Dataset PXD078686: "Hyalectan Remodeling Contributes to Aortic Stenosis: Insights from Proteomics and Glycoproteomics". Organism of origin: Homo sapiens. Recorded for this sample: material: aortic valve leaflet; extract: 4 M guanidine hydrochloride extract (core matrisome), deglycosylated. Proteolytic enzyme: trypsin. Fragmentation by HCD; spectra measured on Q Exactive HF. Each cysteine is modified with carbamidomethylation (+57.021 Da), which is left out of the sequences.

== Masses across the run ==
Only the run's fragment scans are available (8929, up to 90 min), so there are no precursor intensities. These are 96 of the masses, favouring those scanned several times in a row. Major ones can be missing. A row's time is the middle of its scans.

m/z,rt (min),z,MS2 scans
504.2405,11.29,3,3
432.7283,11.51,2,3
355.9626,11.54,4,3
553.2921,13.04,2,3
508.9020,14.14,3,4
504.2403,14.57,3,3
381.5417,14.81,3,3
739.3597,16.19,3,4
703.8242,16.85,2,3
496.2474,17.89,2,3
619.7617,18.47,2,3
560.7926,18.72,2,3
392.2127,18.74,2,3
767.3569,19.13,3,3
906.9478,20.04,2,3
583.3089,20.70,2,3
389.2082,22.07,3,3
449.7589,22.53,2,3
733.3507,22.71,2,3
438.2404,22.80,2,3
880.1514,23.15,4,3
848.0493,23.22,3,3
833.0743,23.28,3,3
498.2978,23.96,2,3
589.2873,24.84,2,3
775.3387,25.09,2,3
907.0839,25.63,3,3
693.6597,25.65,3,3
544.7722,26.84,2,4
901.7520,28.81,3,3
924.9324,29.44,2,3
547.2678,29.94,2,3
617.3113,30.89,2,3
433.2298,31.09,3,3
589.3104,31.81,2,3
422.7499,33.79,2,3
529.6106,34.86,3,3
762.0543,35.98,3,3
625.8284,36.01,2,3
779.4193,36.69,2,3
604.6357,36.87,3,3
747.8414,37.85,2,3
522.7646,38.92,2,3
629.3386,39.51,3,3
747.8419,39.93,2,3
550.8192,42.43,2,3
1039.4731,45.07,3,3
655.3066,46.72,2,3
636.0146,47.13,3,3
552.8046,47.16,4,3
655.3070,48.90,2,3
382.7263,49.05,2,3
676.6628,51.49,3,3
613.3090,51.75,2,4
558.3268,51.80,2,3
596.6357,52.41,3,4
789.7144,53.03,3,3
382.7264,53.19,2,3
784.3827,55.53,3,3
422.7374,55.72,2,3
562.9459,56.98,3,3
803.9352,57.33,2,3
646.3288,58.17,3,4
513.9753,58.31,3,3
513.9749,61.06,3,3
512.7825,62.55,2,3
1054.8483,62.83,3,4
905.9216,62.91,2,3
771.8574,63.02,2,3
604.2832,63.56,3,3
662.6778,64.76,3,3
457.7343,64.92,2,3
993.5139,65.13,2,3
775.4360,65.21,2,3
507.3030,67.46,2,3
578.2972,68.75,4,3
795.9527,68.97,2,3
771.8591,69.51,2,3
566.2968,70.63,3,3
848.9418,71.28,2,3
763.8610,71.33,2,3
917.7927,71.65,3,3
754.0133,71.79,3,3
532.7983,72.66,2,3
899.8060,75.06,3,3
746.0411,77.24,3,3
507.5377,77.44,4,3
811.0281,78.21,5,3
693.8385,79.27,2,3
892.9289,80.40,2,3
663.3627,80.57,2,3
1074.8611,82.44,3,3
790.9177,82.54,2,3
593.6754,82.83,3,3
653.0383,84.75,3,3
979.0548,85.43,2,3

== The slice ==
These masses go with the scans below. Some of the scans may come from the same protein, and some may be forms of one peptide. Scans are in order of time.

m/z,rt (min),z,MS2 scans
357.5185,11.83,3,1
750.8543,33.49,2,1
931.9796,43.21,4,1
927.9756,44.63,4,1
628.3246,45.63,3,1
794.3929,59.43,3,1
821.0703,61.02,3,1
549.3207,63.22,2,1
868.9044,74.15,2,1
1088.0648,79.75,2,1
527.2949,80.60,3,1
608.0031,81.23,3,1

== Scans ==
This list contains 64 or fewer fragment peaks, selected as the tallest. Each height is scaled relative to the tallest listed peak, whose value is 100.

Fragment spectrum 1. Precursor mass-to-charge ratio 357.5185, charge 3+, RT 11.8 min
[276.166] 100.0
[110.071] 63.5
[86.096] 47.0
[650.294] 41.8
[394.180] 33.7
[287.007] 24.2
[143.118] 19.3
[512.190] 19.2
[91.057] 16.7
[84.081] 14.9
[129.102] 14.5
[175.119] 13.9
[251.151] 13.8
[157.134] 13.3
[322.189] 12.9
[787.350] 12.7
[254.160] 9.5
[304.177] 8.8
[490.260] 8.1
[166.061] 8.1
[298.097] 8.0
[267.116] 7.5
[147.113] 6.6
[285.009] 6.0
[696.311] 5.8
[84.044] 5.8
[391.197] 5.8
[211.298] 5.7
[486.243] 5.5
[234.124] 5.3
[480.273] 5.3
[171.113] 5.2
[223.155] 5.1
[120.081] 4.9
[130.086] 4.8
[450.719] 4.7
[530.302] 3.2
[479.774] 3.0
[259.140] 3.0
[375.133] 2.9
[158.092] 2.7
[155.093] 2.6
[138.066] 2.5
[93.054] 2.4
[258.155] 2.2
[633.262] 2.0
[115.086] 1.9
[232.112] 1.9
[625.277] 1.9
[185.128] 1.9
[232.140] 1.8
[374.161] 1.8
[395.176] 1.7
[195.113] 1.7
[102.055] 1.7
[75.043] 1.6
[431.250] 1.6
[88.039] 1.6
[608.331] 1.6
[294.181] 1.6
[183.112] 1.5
Putative peptide: VALHCVDTR, probability 99%
From: Tsukushi (TSKU, Q8WUA8)
Assignments:
y2: 276.166
immonium H: 110.071
immonium L/I: 86.096
y5: 650.294
y6^2+: 394.180
a2: 143.118
int(HCVD): 512.190
y1: 175.119
int(LH): 251.151
int(AL-28): 157.134
int(ALH): 322.189
y6: 787.350
y4: 490.260
int(HC): 298.097
y3: 391.197
y8^2+: 486.243
b2: 171.113
int(LH-28): 223.155
y7^2+: 450.719
y2-17: 259.140
int(CVD): 375.133
y1-17: 158.092
y2-18: 258.155
y5-17: 633.262
int(AL): 185.128
y3-17: 374.161
immonium D: 88.039

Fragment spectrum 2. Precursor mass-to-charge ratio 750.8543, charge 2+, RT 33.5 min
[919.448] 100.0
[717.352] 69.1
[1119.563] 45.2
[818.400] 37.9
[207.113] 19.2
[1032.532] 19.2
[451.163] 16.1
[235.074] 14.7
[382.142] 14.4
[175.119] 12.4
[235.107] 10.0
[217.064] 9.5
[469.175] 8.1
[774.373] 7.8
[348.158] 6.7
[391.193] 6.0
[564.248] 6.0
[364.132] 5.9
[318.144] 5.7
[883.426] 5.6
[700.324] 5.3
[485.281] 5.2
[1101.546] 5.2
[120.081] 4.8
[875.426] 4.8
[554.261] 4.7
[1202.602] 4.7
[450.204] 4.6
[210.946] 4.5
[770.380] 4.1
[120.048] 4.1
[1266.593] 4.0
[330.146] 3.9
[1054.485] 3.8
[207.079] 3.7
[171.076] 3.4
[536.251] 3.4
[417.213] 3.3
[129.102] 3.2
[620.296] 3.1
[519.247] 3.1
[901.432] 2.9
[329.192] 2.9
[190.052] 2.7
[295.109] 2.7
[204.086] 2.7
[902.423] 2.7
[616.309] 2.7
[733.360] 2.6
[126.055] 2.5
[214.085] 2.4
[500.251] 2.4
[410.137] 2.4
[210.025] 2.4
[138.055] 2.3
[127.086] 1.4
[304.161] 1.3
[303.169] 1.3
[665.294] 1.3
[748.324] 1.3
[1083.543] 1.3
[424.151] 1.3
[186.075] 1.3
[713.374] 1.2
Putative peptide: SFM[Oxidation]SLTTPTQSER, probability 99%
From: Versican core protein (VCAN, P13611)
Assignments:
y8: 919.448
y6: 717.352
y10: 1119.563
y7: 818.400
a2: 207.113
y9: 1032.532
b4-18: 451.163
int(M[Oxidation]S): 235.074
b3: 382.142
y1: 175.119
b2: 235.107
int(M[Oxidation]S-18): 217.064
b4: 469.175
int(M[Oxidation]SL): 348.158
y3: 391.193
b5-18: 564.248
b3-18: 364.132
b3-64: 318.144
y6-17: 700.324
y10-18: 1101.546
immonium F: 120.081
y11-64: 1202.602
y11: 1266.593
int(M[Oxidation]SL-18): 330.146
int(M[Oxidation]S-28): 207.079
y5: 620.296
y4: 519.247
y8-18: 901.432
int(FM[Oxidation]): 295.109
y8-17: 902.423
y2: 304.161
b6-18: 665.294

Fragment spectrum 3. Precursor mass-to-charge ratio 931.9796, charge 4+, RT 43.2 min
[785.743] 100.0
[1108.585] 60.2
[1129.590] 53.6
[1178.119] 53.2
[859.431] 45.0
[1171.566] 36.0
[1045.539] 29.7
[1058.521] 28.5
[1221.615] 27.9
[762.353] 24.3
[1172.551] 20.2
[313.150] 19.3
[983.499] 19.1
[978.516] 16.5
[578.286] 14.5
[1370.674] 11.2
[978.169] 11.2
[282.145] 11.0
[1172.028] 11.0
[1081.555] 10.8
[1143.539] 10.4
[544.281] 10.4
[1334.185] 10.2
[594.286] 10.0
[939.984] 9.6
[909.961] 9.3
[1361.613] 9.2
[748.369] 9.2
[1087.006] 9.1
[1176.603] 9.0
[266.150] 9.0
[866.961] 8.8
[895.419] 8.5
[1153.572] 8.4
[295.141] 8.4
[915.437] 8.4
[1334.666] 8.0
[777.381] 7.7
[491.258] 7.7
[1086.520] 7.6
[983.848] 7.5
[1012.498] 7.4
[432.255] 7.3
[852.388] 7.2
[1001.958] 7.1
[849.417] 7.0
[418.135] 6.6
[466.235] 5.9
Putative peptide: AQP[Oxidation]PAPQSPPAPQSPPAGTLSGLSQTHPSQQHVGLSR, probability 15%; or AQPPAPQSP[Oxidation]PAPQSPPAGTLSGLSQTHPSQQHVGLSR, probability 10%; or AQPPAPQSPP[Oxidation]APQSPPAGTLSGLSQTHPSQQHVGLSR, probability 10%; or anything else, probability 65%
Too few site-determining ions to place the modification firmly.
From: Latent-transforming growth factor beta-binding protein 2 (LTBP2, Q14767), if the peptide is right
Assignments for the first candidate:
y23^3+: 785.743
y10: 1108.585
y22^2+: 1129.590
y23^2+: 1178.119
y20^2+: 1045.539
b11: 1058.521
y24^2+: 1221.615
b3: 313.150
b6: 578.286
b14: 1370.674
y29^3+: 978.169
int(P[Oxidation]PA): 282.145
y26^2+: 1334.185
int(P[Oxidation]PAPQS): 594.286
y17^2+: 909.961
y7^3+: 266.150
b3-18: 295.141
int(PPAPQ): 491.258
y4: 432.255

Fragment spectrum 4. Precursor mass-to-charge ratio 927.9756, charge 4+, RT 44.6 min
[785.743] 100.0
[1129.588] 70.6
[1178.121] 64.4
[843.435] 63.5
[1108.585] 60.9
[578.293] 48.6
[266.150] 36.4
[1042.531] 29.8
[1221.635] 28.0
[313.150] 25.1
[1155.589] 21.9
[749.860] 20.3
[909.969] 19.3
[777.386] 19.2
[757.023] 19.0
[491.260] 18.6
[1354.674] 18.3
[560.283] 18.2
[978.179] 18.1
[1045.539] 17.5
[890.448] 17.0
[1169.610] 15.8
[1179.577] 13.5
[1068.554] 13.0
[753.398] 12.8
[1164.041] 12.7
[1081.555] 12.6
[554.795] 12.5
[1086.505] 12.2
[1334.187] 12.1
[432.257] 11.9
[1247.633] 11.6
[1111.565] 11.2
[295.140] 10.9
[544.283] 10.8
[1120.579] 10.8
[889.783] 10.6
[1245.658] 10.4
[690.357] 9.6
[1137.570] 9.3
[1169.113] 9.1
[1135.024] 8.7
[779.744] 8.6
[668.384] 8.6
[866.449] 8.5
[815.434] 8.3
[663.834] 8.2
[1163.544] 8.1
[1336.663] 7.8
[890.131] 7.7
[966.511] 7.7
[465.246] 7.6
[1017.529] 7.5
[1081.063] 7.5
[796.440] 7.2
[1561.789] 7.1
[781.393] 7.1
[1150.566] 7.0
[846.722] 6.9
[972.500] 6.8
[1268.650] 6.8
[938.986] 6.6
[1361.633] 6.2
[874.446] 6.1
Putative peptide: AQPPAPQSPPAPQSPPAGTLSGLSQTHPSQQHVGLSR, probability 99%
From: Latent-transforming growth factor beta-binding protein 2 (LTBP2, Q14767)
Assignments:
y23^3+: 785.743
y22^2+: 1129.588
y23^2+: 1178.121
y10: 1108.585
int(PPAPQS): 578.293
y7^3+: 266.150
b11: 1042.531
y24^2+: 1221.635
int(PQS): 313.150
y17^2+: 909.969
b8: 777.386
int(PPAPQ): 491.260
b14: 1354.674
y29^3+: 978.179
y20^2+: 1045.539
y23-17^2+: 1169.610
y22^3+: 753.398
y10^2+: 554.795
y26^2+: 1334.187
y4: 432.257
int(PQS-18): 295.140
b6-18: 544.283
y22-18^2+: 1120.579
y26^3+: 889.783
y11: 1245.658
b7: 690.357
y23-18^2+: 1169.113
y6: 668.384
y16^2+: 866.449
b14-18: 1336.663
y18^2+: 966.511
b5: 465.246
y21^2+: 1081.063
y7: 796.440
y14: 1561.789
y14^2+: 781.393
b9: 874.446

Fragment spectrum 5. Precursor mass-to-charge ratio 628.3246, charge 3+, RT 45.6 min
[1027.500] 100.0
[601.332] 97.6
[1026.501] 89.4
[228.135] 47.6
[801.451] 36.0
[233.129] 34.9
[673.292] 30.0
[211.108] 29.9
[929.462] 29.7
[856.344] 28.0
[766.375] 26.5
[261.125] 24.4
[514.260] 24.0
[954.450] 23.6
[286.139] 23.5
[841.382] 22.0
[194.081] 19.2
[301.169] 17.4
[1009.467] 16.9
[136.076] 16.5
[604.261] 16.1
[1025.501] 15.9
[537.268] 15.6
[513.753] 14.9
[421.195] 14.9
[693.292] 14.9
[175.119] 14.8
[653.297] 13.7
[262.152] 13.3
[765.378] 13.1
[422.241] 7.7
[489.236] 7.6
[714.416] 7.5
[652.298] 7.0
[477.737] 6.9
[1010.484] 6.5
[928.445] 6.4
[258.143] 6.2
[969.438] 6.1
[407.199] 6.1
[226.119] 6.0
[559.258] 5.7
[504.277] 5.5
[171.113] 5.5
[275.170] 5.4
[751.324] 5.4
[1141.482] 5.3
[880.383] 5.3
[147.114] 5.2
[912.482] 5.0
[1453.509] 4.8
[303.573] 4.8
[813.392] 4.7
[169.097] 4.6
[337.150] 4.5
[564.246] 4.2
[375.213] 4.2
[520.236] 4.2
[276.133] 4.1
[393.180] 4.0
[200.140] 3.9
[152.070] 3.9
Putative peptide: MCRPQPALQSLPLESR, probability 99%
From: Semaphorin-3B (SEMA3B, Q13214)
Assignments:
y5: 601.332
y7: 801.451
b5: 673.292
b7: 841.382
y5^2+: 301.169
b7^2+: 421.195
y1: 175.119
y2: 262.152
y6: 714.416
b8^2+: 477.737
y4: 504.277
y8-17: 912.482
a7: 813.392
b5^2+: 337.150
Probably mixed in: VQPYLDDFQK, 2+, precursor 626.81. Ions: y1 147.114, b2 228.135, y2 275.170, y3 422.241, y4 537.268, y5 652.298, y6 765.378, y7 928.445, y8 1025.501

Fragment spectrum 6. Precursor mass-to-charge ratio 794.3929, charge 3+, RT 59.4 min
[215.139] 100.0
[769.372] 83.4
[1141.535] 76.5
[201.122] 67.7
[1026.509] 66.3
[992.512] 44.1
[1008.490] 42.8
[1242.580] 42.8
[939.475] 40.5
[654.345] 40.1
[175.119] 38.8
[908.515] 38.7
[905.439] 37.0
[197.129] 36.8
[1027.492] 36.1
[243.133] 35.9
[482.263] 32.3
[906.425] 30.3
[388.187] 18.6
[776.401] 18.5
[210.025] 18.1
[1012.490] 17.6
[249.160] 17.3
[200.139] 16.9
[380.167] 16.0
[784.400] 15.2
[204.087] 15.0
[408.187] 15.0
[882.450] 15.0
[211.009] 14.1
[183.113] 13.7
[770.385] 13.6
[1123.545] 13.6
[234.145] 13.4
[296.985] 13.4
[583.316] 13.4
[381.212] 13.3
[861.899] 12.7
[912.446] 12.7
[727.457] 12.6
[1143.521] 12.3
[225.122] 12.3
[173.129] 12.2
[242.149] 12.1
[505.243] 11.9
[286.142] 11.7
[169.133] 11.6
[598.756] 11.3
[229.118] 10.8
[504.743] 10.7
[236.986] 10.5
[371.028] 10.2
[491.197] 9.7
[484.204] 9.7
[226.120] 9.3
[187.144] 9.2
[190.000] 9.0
Putative peptide: ELYLQHNQLTDSGLDATTFSK, probability 99%
From: Podocan-like protein 1 (PODNL1, Q6PEZ8)
Assignments:
a2: 215.139
y7: 769.372
y11: 1141.535
int(LD-28): 201.122
b8: 1026.509
b8-18: 1008.490
y12: 1242.580
y9: 939.475
y6: 654.345
b2: 243.133
y4: 482.263
b3-18: 388.187
int(QHN): 380.167
b6: 784.400
y8: 882.450
y2: 234.145
y5: 583.316
y3: 381.212
b2-18: 225.122
int(LQ): 242.149
b8-17^2+: 505.243
int(LD): 229.118
b8-18^2+: 504.743

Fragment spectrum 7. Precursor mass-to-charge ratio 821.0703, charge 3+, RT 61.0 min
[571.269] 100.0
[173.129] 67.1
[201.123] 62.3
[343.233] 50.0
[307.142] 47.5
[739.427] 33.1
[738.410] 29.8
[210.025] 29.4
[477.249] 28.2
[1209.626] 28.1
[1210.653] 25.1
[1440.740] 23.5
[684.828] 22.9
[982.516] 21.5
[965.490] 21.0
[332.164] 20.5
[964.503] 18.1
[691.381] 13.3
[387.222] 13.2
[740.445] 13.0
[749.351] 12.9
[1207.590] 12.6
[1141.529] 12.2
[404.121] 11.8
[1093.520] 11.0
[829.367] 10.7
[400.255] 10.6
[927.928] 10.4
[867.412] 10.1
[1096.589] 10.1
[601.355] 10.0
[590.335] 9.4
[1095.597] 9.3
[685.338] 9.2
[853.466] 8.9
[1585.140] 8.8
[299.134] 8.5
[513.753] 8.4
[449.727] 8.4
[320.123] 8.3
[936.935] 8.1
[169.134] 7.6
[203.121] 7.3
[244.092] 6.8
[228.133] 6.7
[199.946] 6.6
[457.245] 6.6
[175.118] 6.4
Putative peptide: RLN[Deamidated]LTHCQDINECLTLGLCK selected as M+2, probability 40%; or RLNLTHCQDINECLTLGLCK selected as M+3, probability 30%; or RLNLTHCQ[Deamidated]DINECLTLGLCK selected as M+2, probability 10%; or RLNLTHCQDIN[Deamidated]ECLTLGLCK selected as M+2, probability 10%
The 1 Da shift has two readings: isotope or deamidation.
From: Latent-transforming growth factor beta-binding protein 2 (LTBP2, Q14767)
Assignments for the first candidate:
y2: 307.142
y4: 477.249
y8: 964.503
y6: 691.381
y10: 1207.590
y9: 1093.520
y5: 590.335

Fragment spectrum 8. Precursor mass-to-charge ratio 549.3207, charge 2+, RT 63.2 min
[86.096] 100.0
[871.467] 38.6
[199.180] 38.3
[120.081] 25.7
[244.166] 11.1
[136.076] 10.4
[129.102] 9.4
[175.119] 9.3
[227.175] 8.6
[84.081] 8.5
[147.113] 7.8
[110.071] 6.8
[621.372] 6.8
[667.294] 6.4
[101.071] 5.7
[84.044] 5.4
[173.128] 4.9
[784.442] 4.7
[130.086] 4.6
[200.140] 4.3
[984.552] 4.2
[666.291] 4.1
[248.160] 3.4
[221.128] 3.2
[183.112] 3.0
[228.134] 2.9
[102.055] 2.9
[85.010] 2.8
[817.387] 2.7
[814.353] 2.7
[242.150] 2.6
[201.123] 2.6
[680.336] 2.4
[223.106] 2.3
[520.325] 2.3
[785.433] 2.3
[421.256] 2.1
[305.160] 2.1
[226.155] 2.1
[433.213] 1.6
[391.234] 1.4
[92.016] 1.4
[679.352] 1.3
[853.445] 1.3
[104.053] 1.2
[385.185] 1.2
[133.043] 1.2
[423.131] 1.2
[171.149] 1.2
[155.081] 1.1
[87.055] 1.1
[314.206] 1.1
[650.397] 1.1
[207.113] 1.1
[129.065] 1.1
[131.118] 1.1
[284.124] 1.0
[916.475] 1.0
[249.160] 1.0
Putative peptide: IISYTVVFR, probability 99%
From: Receptor-type tyrosine-protein phosphatase F (PTPRF, P10586)
Assignments:
immonium L/I: 86.096
y7: 871.467
a2: 199.180
immonium F: 120.081
immonium Y: 136.076
y1: 175.119
b2: 227.175
y5: 621.372
int(IS-28): 173.128
y6: 784.442
y8: 984.552
int(IS-18): 183.112
int(IS): 201.123
y4: 520.325
y3: 421.256
y2-17: 305.160
b3: 314.206

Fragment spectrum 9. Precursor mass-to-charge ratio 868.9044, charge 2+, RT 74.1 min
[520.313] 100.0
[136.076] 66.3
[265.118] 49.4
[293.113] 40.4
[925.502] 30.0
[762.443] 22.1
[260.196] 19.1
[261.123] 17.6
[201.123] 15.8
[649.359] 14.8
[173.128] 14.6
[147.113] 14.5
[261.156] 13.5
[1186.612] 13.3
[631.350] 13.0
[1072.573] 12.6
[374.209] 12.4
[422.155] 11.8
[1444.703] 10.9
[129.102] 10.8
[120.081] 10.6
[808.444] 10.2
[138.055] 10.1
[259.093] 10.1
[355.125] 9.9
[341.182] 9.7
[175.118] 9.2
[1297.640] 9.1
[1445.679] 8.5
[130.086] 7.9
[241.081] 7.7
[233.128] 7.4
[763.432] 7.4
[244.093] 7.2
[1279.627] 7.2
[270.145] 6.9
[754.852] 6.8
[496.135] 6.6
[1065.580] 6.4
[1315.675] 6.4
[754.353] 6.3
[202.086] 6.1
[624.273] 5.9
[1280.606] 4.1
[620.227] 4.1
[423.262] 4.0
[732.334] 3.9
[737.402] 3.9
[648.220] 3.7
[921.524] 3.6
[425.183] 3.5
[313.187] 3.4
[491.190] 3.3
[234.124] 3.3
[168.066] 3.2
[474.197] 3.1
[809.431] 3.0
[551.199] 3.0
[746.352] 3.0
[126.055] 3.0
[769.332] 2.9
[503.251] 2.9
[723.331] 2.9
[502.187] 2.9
Putative peptide: YEEENFYLEPYLK, probability 99%
From: Cytochrome b-c1 complex subunit 7 (UQCRB, P14927)
Assignments:
y4: 520.313
immonium Y: 136.076
a2: 265.118
b2: 293.113
y7: 925.502
y6: 762.443
y2: 260.196
int(PY): 261.123
y5: 649.359
y1: 147.113
y9: 1186.612
y5-18: 631.350
y8: 1072.573
int(PYL): 374.209
b3: 422.155
y11: 1444.703
y1-18: 129.102
immonium F: 120.081
int(EE): 259.093
y10-18: 1297.640
y1-17: 130.086
int(EE-18): 241.081
int(PY-28): 233.128
int(EN): 244.093
y10: 1315.675
y3: 423.262
b5-17: 648.220
int(NFY): 425.183
b4: 551.199
int(YLEP): 503.251

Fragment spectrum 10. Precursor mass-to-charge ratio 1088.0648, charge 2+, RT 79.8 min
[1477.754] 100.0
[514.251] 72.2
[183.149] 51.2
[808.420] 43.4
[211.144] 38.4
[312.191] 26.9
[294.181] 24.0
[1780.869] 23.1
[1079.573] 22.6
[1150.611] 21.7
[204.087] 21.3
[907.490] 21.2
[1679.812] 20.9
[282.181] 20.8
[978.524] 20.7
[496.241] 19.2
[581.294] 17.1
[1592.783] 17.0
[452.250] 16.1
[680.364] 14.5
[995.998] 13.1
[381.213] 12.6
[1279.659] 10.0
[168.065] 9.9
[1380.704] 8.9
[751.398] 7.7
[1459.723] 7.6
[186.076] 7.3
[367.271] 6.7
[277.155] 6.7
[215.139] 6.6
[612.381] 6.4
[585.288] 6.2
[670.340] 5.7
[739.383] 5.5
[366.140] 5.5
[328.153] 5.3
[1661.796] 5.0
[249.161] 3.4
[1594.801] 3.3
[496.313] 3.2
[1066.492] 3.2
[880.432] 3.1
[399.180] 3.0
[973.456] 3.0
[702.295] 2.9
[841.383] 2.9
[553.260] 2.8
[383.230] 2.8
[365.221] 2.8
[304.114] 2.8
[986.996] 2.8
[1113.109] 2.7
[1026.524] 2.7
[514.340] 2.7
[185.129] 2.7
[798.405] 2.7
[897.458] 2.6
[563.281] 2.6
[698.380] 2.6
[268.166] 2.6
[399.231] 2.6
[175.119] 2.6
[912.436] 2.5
Putative peptide: LAPITSDPTEATAVGAVEASFK, probability 99%
From: Pyruvate kinase PKM (PKM, P14618)
Assignments:
y15: 1477.754
int(PITSD): 514.251
int(PI-28): 183.149
y8: 808.420
int(PI): 211.144
int(PIT): 312.191
y2: 294.181
y18: 1780.869
y11: 1079.573
y12: 1150.611
y9: 907.490
y17: 1679.812
b3: 282.181
y10: 978.524
y5: 581.294
y16: 1592.783
y4: 452.250
y6: 680.364
y20^2+: 995.998
y3: 381.213
y13: 1279.659
y14: 1380.704
y7: 751.398
y2-17: 277.155
int(IT): 215.139
y15^2+: 739.383
int(PTE): 328.153
y17-18: 1661.796
b5: 496.313
int(APIT): 383.230
int(TSD): 304.114
y20-18^2+: 986.996
b2: 185.129
y5-18: 563.281

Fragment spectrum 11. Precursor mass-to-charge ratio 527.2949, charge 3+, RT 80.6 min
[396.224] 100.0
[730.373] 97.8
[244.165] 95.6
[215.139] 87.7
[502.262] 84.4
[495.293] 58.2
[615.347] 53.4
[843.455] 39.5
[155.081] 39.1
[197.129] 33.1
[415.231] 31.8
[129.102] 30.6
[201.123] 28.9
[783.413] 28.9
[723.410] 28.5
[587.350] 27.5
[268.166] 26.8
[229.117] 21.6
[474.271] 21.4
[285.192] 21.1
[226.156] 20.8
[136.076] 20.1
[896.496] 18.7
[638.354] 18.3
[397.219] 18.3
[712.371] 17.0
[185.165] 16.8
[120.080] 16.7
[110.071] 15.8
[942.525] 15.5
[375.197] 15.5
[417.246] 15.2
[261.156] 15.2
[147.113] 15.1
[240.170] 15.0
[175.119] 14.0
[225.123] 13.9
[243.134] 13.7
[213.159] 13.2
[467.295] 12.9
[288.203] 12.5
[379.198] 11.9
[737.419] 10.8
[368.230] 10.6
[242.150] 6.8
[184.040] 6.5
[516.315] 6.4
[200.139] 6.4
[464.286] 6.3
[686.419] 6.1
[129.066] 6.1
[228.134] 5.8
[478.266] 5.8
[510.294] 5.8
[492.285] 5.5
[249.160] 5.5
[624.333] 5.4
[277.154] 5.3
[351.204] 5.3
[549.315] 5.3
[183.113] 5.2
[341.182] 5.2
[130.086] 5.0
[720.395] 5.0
Putative peptide: ELPGLQVLDLSGNPK, probability 99%
From: Tsukushi (TSKU, Q8WUA8)
Assignments:
int(PGLQ): 396.224
y7: 730.373
y2: 244.165
a2: 215.139
y5: 502.262
int(PGLQV): 495.293
y6: 615.347
y8: 843.455
int(PG): 155.081
y4: 415.231
y1-18: 129.102
int(LS): 201.123
int(LPG): 268.166
int(LD): 229.117
y2-18: 226.156
b6: 638.354
y4-18: 397.219
int(VL-28): 185.165
y9: 942.525
y1: 147.113
b2-18: 225.123
b2: 243.134
int(VL): 213.159
b4-18: 379.198
b7: 737.419
int(LQ): 242.150
int(QV-28): 200.139
int(QV): 228.134
b5: 510.294
b5-18: 492.285
int(LS-18): 183.113
y3-17: 341.182
y1-17: 130.086
b7-17: 720.395

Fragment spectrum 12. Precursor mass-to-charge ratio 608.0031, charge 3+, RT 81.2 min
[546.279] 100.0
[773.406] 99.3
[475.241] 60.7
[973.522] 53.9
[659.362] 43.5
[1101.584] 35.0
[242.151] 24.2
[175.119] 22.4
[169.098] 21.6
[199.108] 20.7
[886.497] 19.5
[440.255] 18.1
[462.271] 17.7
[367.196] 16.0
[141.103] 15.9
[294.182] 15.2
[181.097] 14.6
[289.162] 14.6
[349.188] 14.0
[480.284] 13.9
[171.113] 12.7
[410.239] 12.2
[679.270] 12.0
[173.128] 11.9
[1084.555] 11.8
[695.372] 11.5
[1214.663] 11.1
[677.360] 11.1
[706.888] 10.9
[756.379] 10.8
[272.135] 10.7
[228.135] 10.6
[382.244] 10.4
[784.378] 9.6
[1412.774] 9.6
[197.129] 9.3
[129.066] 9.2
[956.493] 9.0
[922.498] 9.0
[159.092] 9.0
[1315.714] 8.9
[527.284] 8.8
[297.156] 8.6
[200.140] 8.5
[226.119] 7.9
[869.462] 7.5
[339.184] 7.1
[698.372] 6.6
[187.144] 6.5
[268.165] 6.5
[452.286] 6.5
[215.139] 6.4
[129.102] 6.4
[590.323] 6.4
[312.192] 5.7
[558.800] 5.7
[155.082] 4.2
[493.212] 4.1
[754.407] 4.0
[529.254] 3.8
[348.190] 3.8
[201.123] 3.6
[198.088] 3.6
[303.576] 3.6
Putative peptide: AGLPAPTIQSLNLAWNR, probability 99%
From: Tsukushi (TSKU, Q8WUA8)
Assignments:
y4: 546.279
y6: 773.406
y3: 475.241
y8: 973.522
y5: 659.362
y9: 1101.584
b3: 242.151
y1: 175.119
int(PA): 169.098
int(PT): 199.108
y7: 886.497
int(PAPT): 367.196
int(PA-28): 141.103
int(PTI-18): 294.182
int(PT-18): 181.097
y2: 289.162
int(PAPTI): 480.284
int(GL): 171.113
b5: 410.239
int(SL-28): 173.128
y9-17: 1084.555
y10: 1214.663
y12^2+: 706.888
y6-17: 756.379
y2-17: 272.135
int(LN): 228.135
a5: 382.244
y12: 1412.774
int(TI-18): 197.129
b2: 129.066
y8-17: 956.493
immonium W: 159.092
y11: 1315.714
int(PTIQS): 527.284
int(LN-28): 200.140
y7-17: 869.462
y12-17^2+: 698.372
int(TI-28): 187.144
int(GLP): 268.165
int(TI): 215.139
int(PTI): 312.192
y4-17: 529.254
int(SL): 201.123

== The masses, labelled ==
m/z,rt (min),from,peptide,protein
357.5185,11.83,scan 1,VALHCVDTR,TSKU
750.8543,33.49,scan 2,SFM[Oxidation]SLTTPTQSER,VCAN
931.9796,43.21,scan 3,AQP[Oxidation]PAPQSPPAPQSPPAGTLSGLSQTHPSQQHVGLSR (only a guess),"LTBP2, if the peptide is right"
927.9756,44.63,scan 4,AQPPAPQSPPAPQSPPAGTLSGLSQTHPSQQHVGLSR,LTBP2
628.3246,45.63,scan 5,MCRPQPALQSLPLESR,SEMA3B
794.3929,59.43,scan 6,ELYLQHNQLTDSGLDATTFSK,PODNL1
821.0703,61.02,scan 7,RLN[Deamidated]LTHCQDINECLTLGLCK selected as M+2 (uncertain),LTBP2
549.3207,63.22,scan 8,IISYTVVFR,PTPRF
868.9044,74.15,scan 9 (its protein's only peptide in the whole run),YEEENFYLEPYLK,UQCRB (rests on one peptide)
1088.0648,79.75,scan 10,LAPITSDPTEATAVGAVEASFK,PKM
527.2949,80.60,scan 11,ELPGLQVLDLSGNPK,TSKU
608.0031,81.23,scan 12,AGLPAPTIQSLNLAWNR,TSKU

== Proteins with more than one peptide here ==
- Scans 1, 11 and 12: 3 peptides of Tsukushi (TSKU, Q8WUA8). These scans cover residues 179-195, 252-266 and 335-343 of its 353 residues.
- Scans 4 and 7: 2 peptides of Latent-transforming growth factor beta-binding protein 2 (LTBP2, Q14767). These scans cover residues 260-296 and 614-633 of its 1821 residues. Scan 3 may belong here too.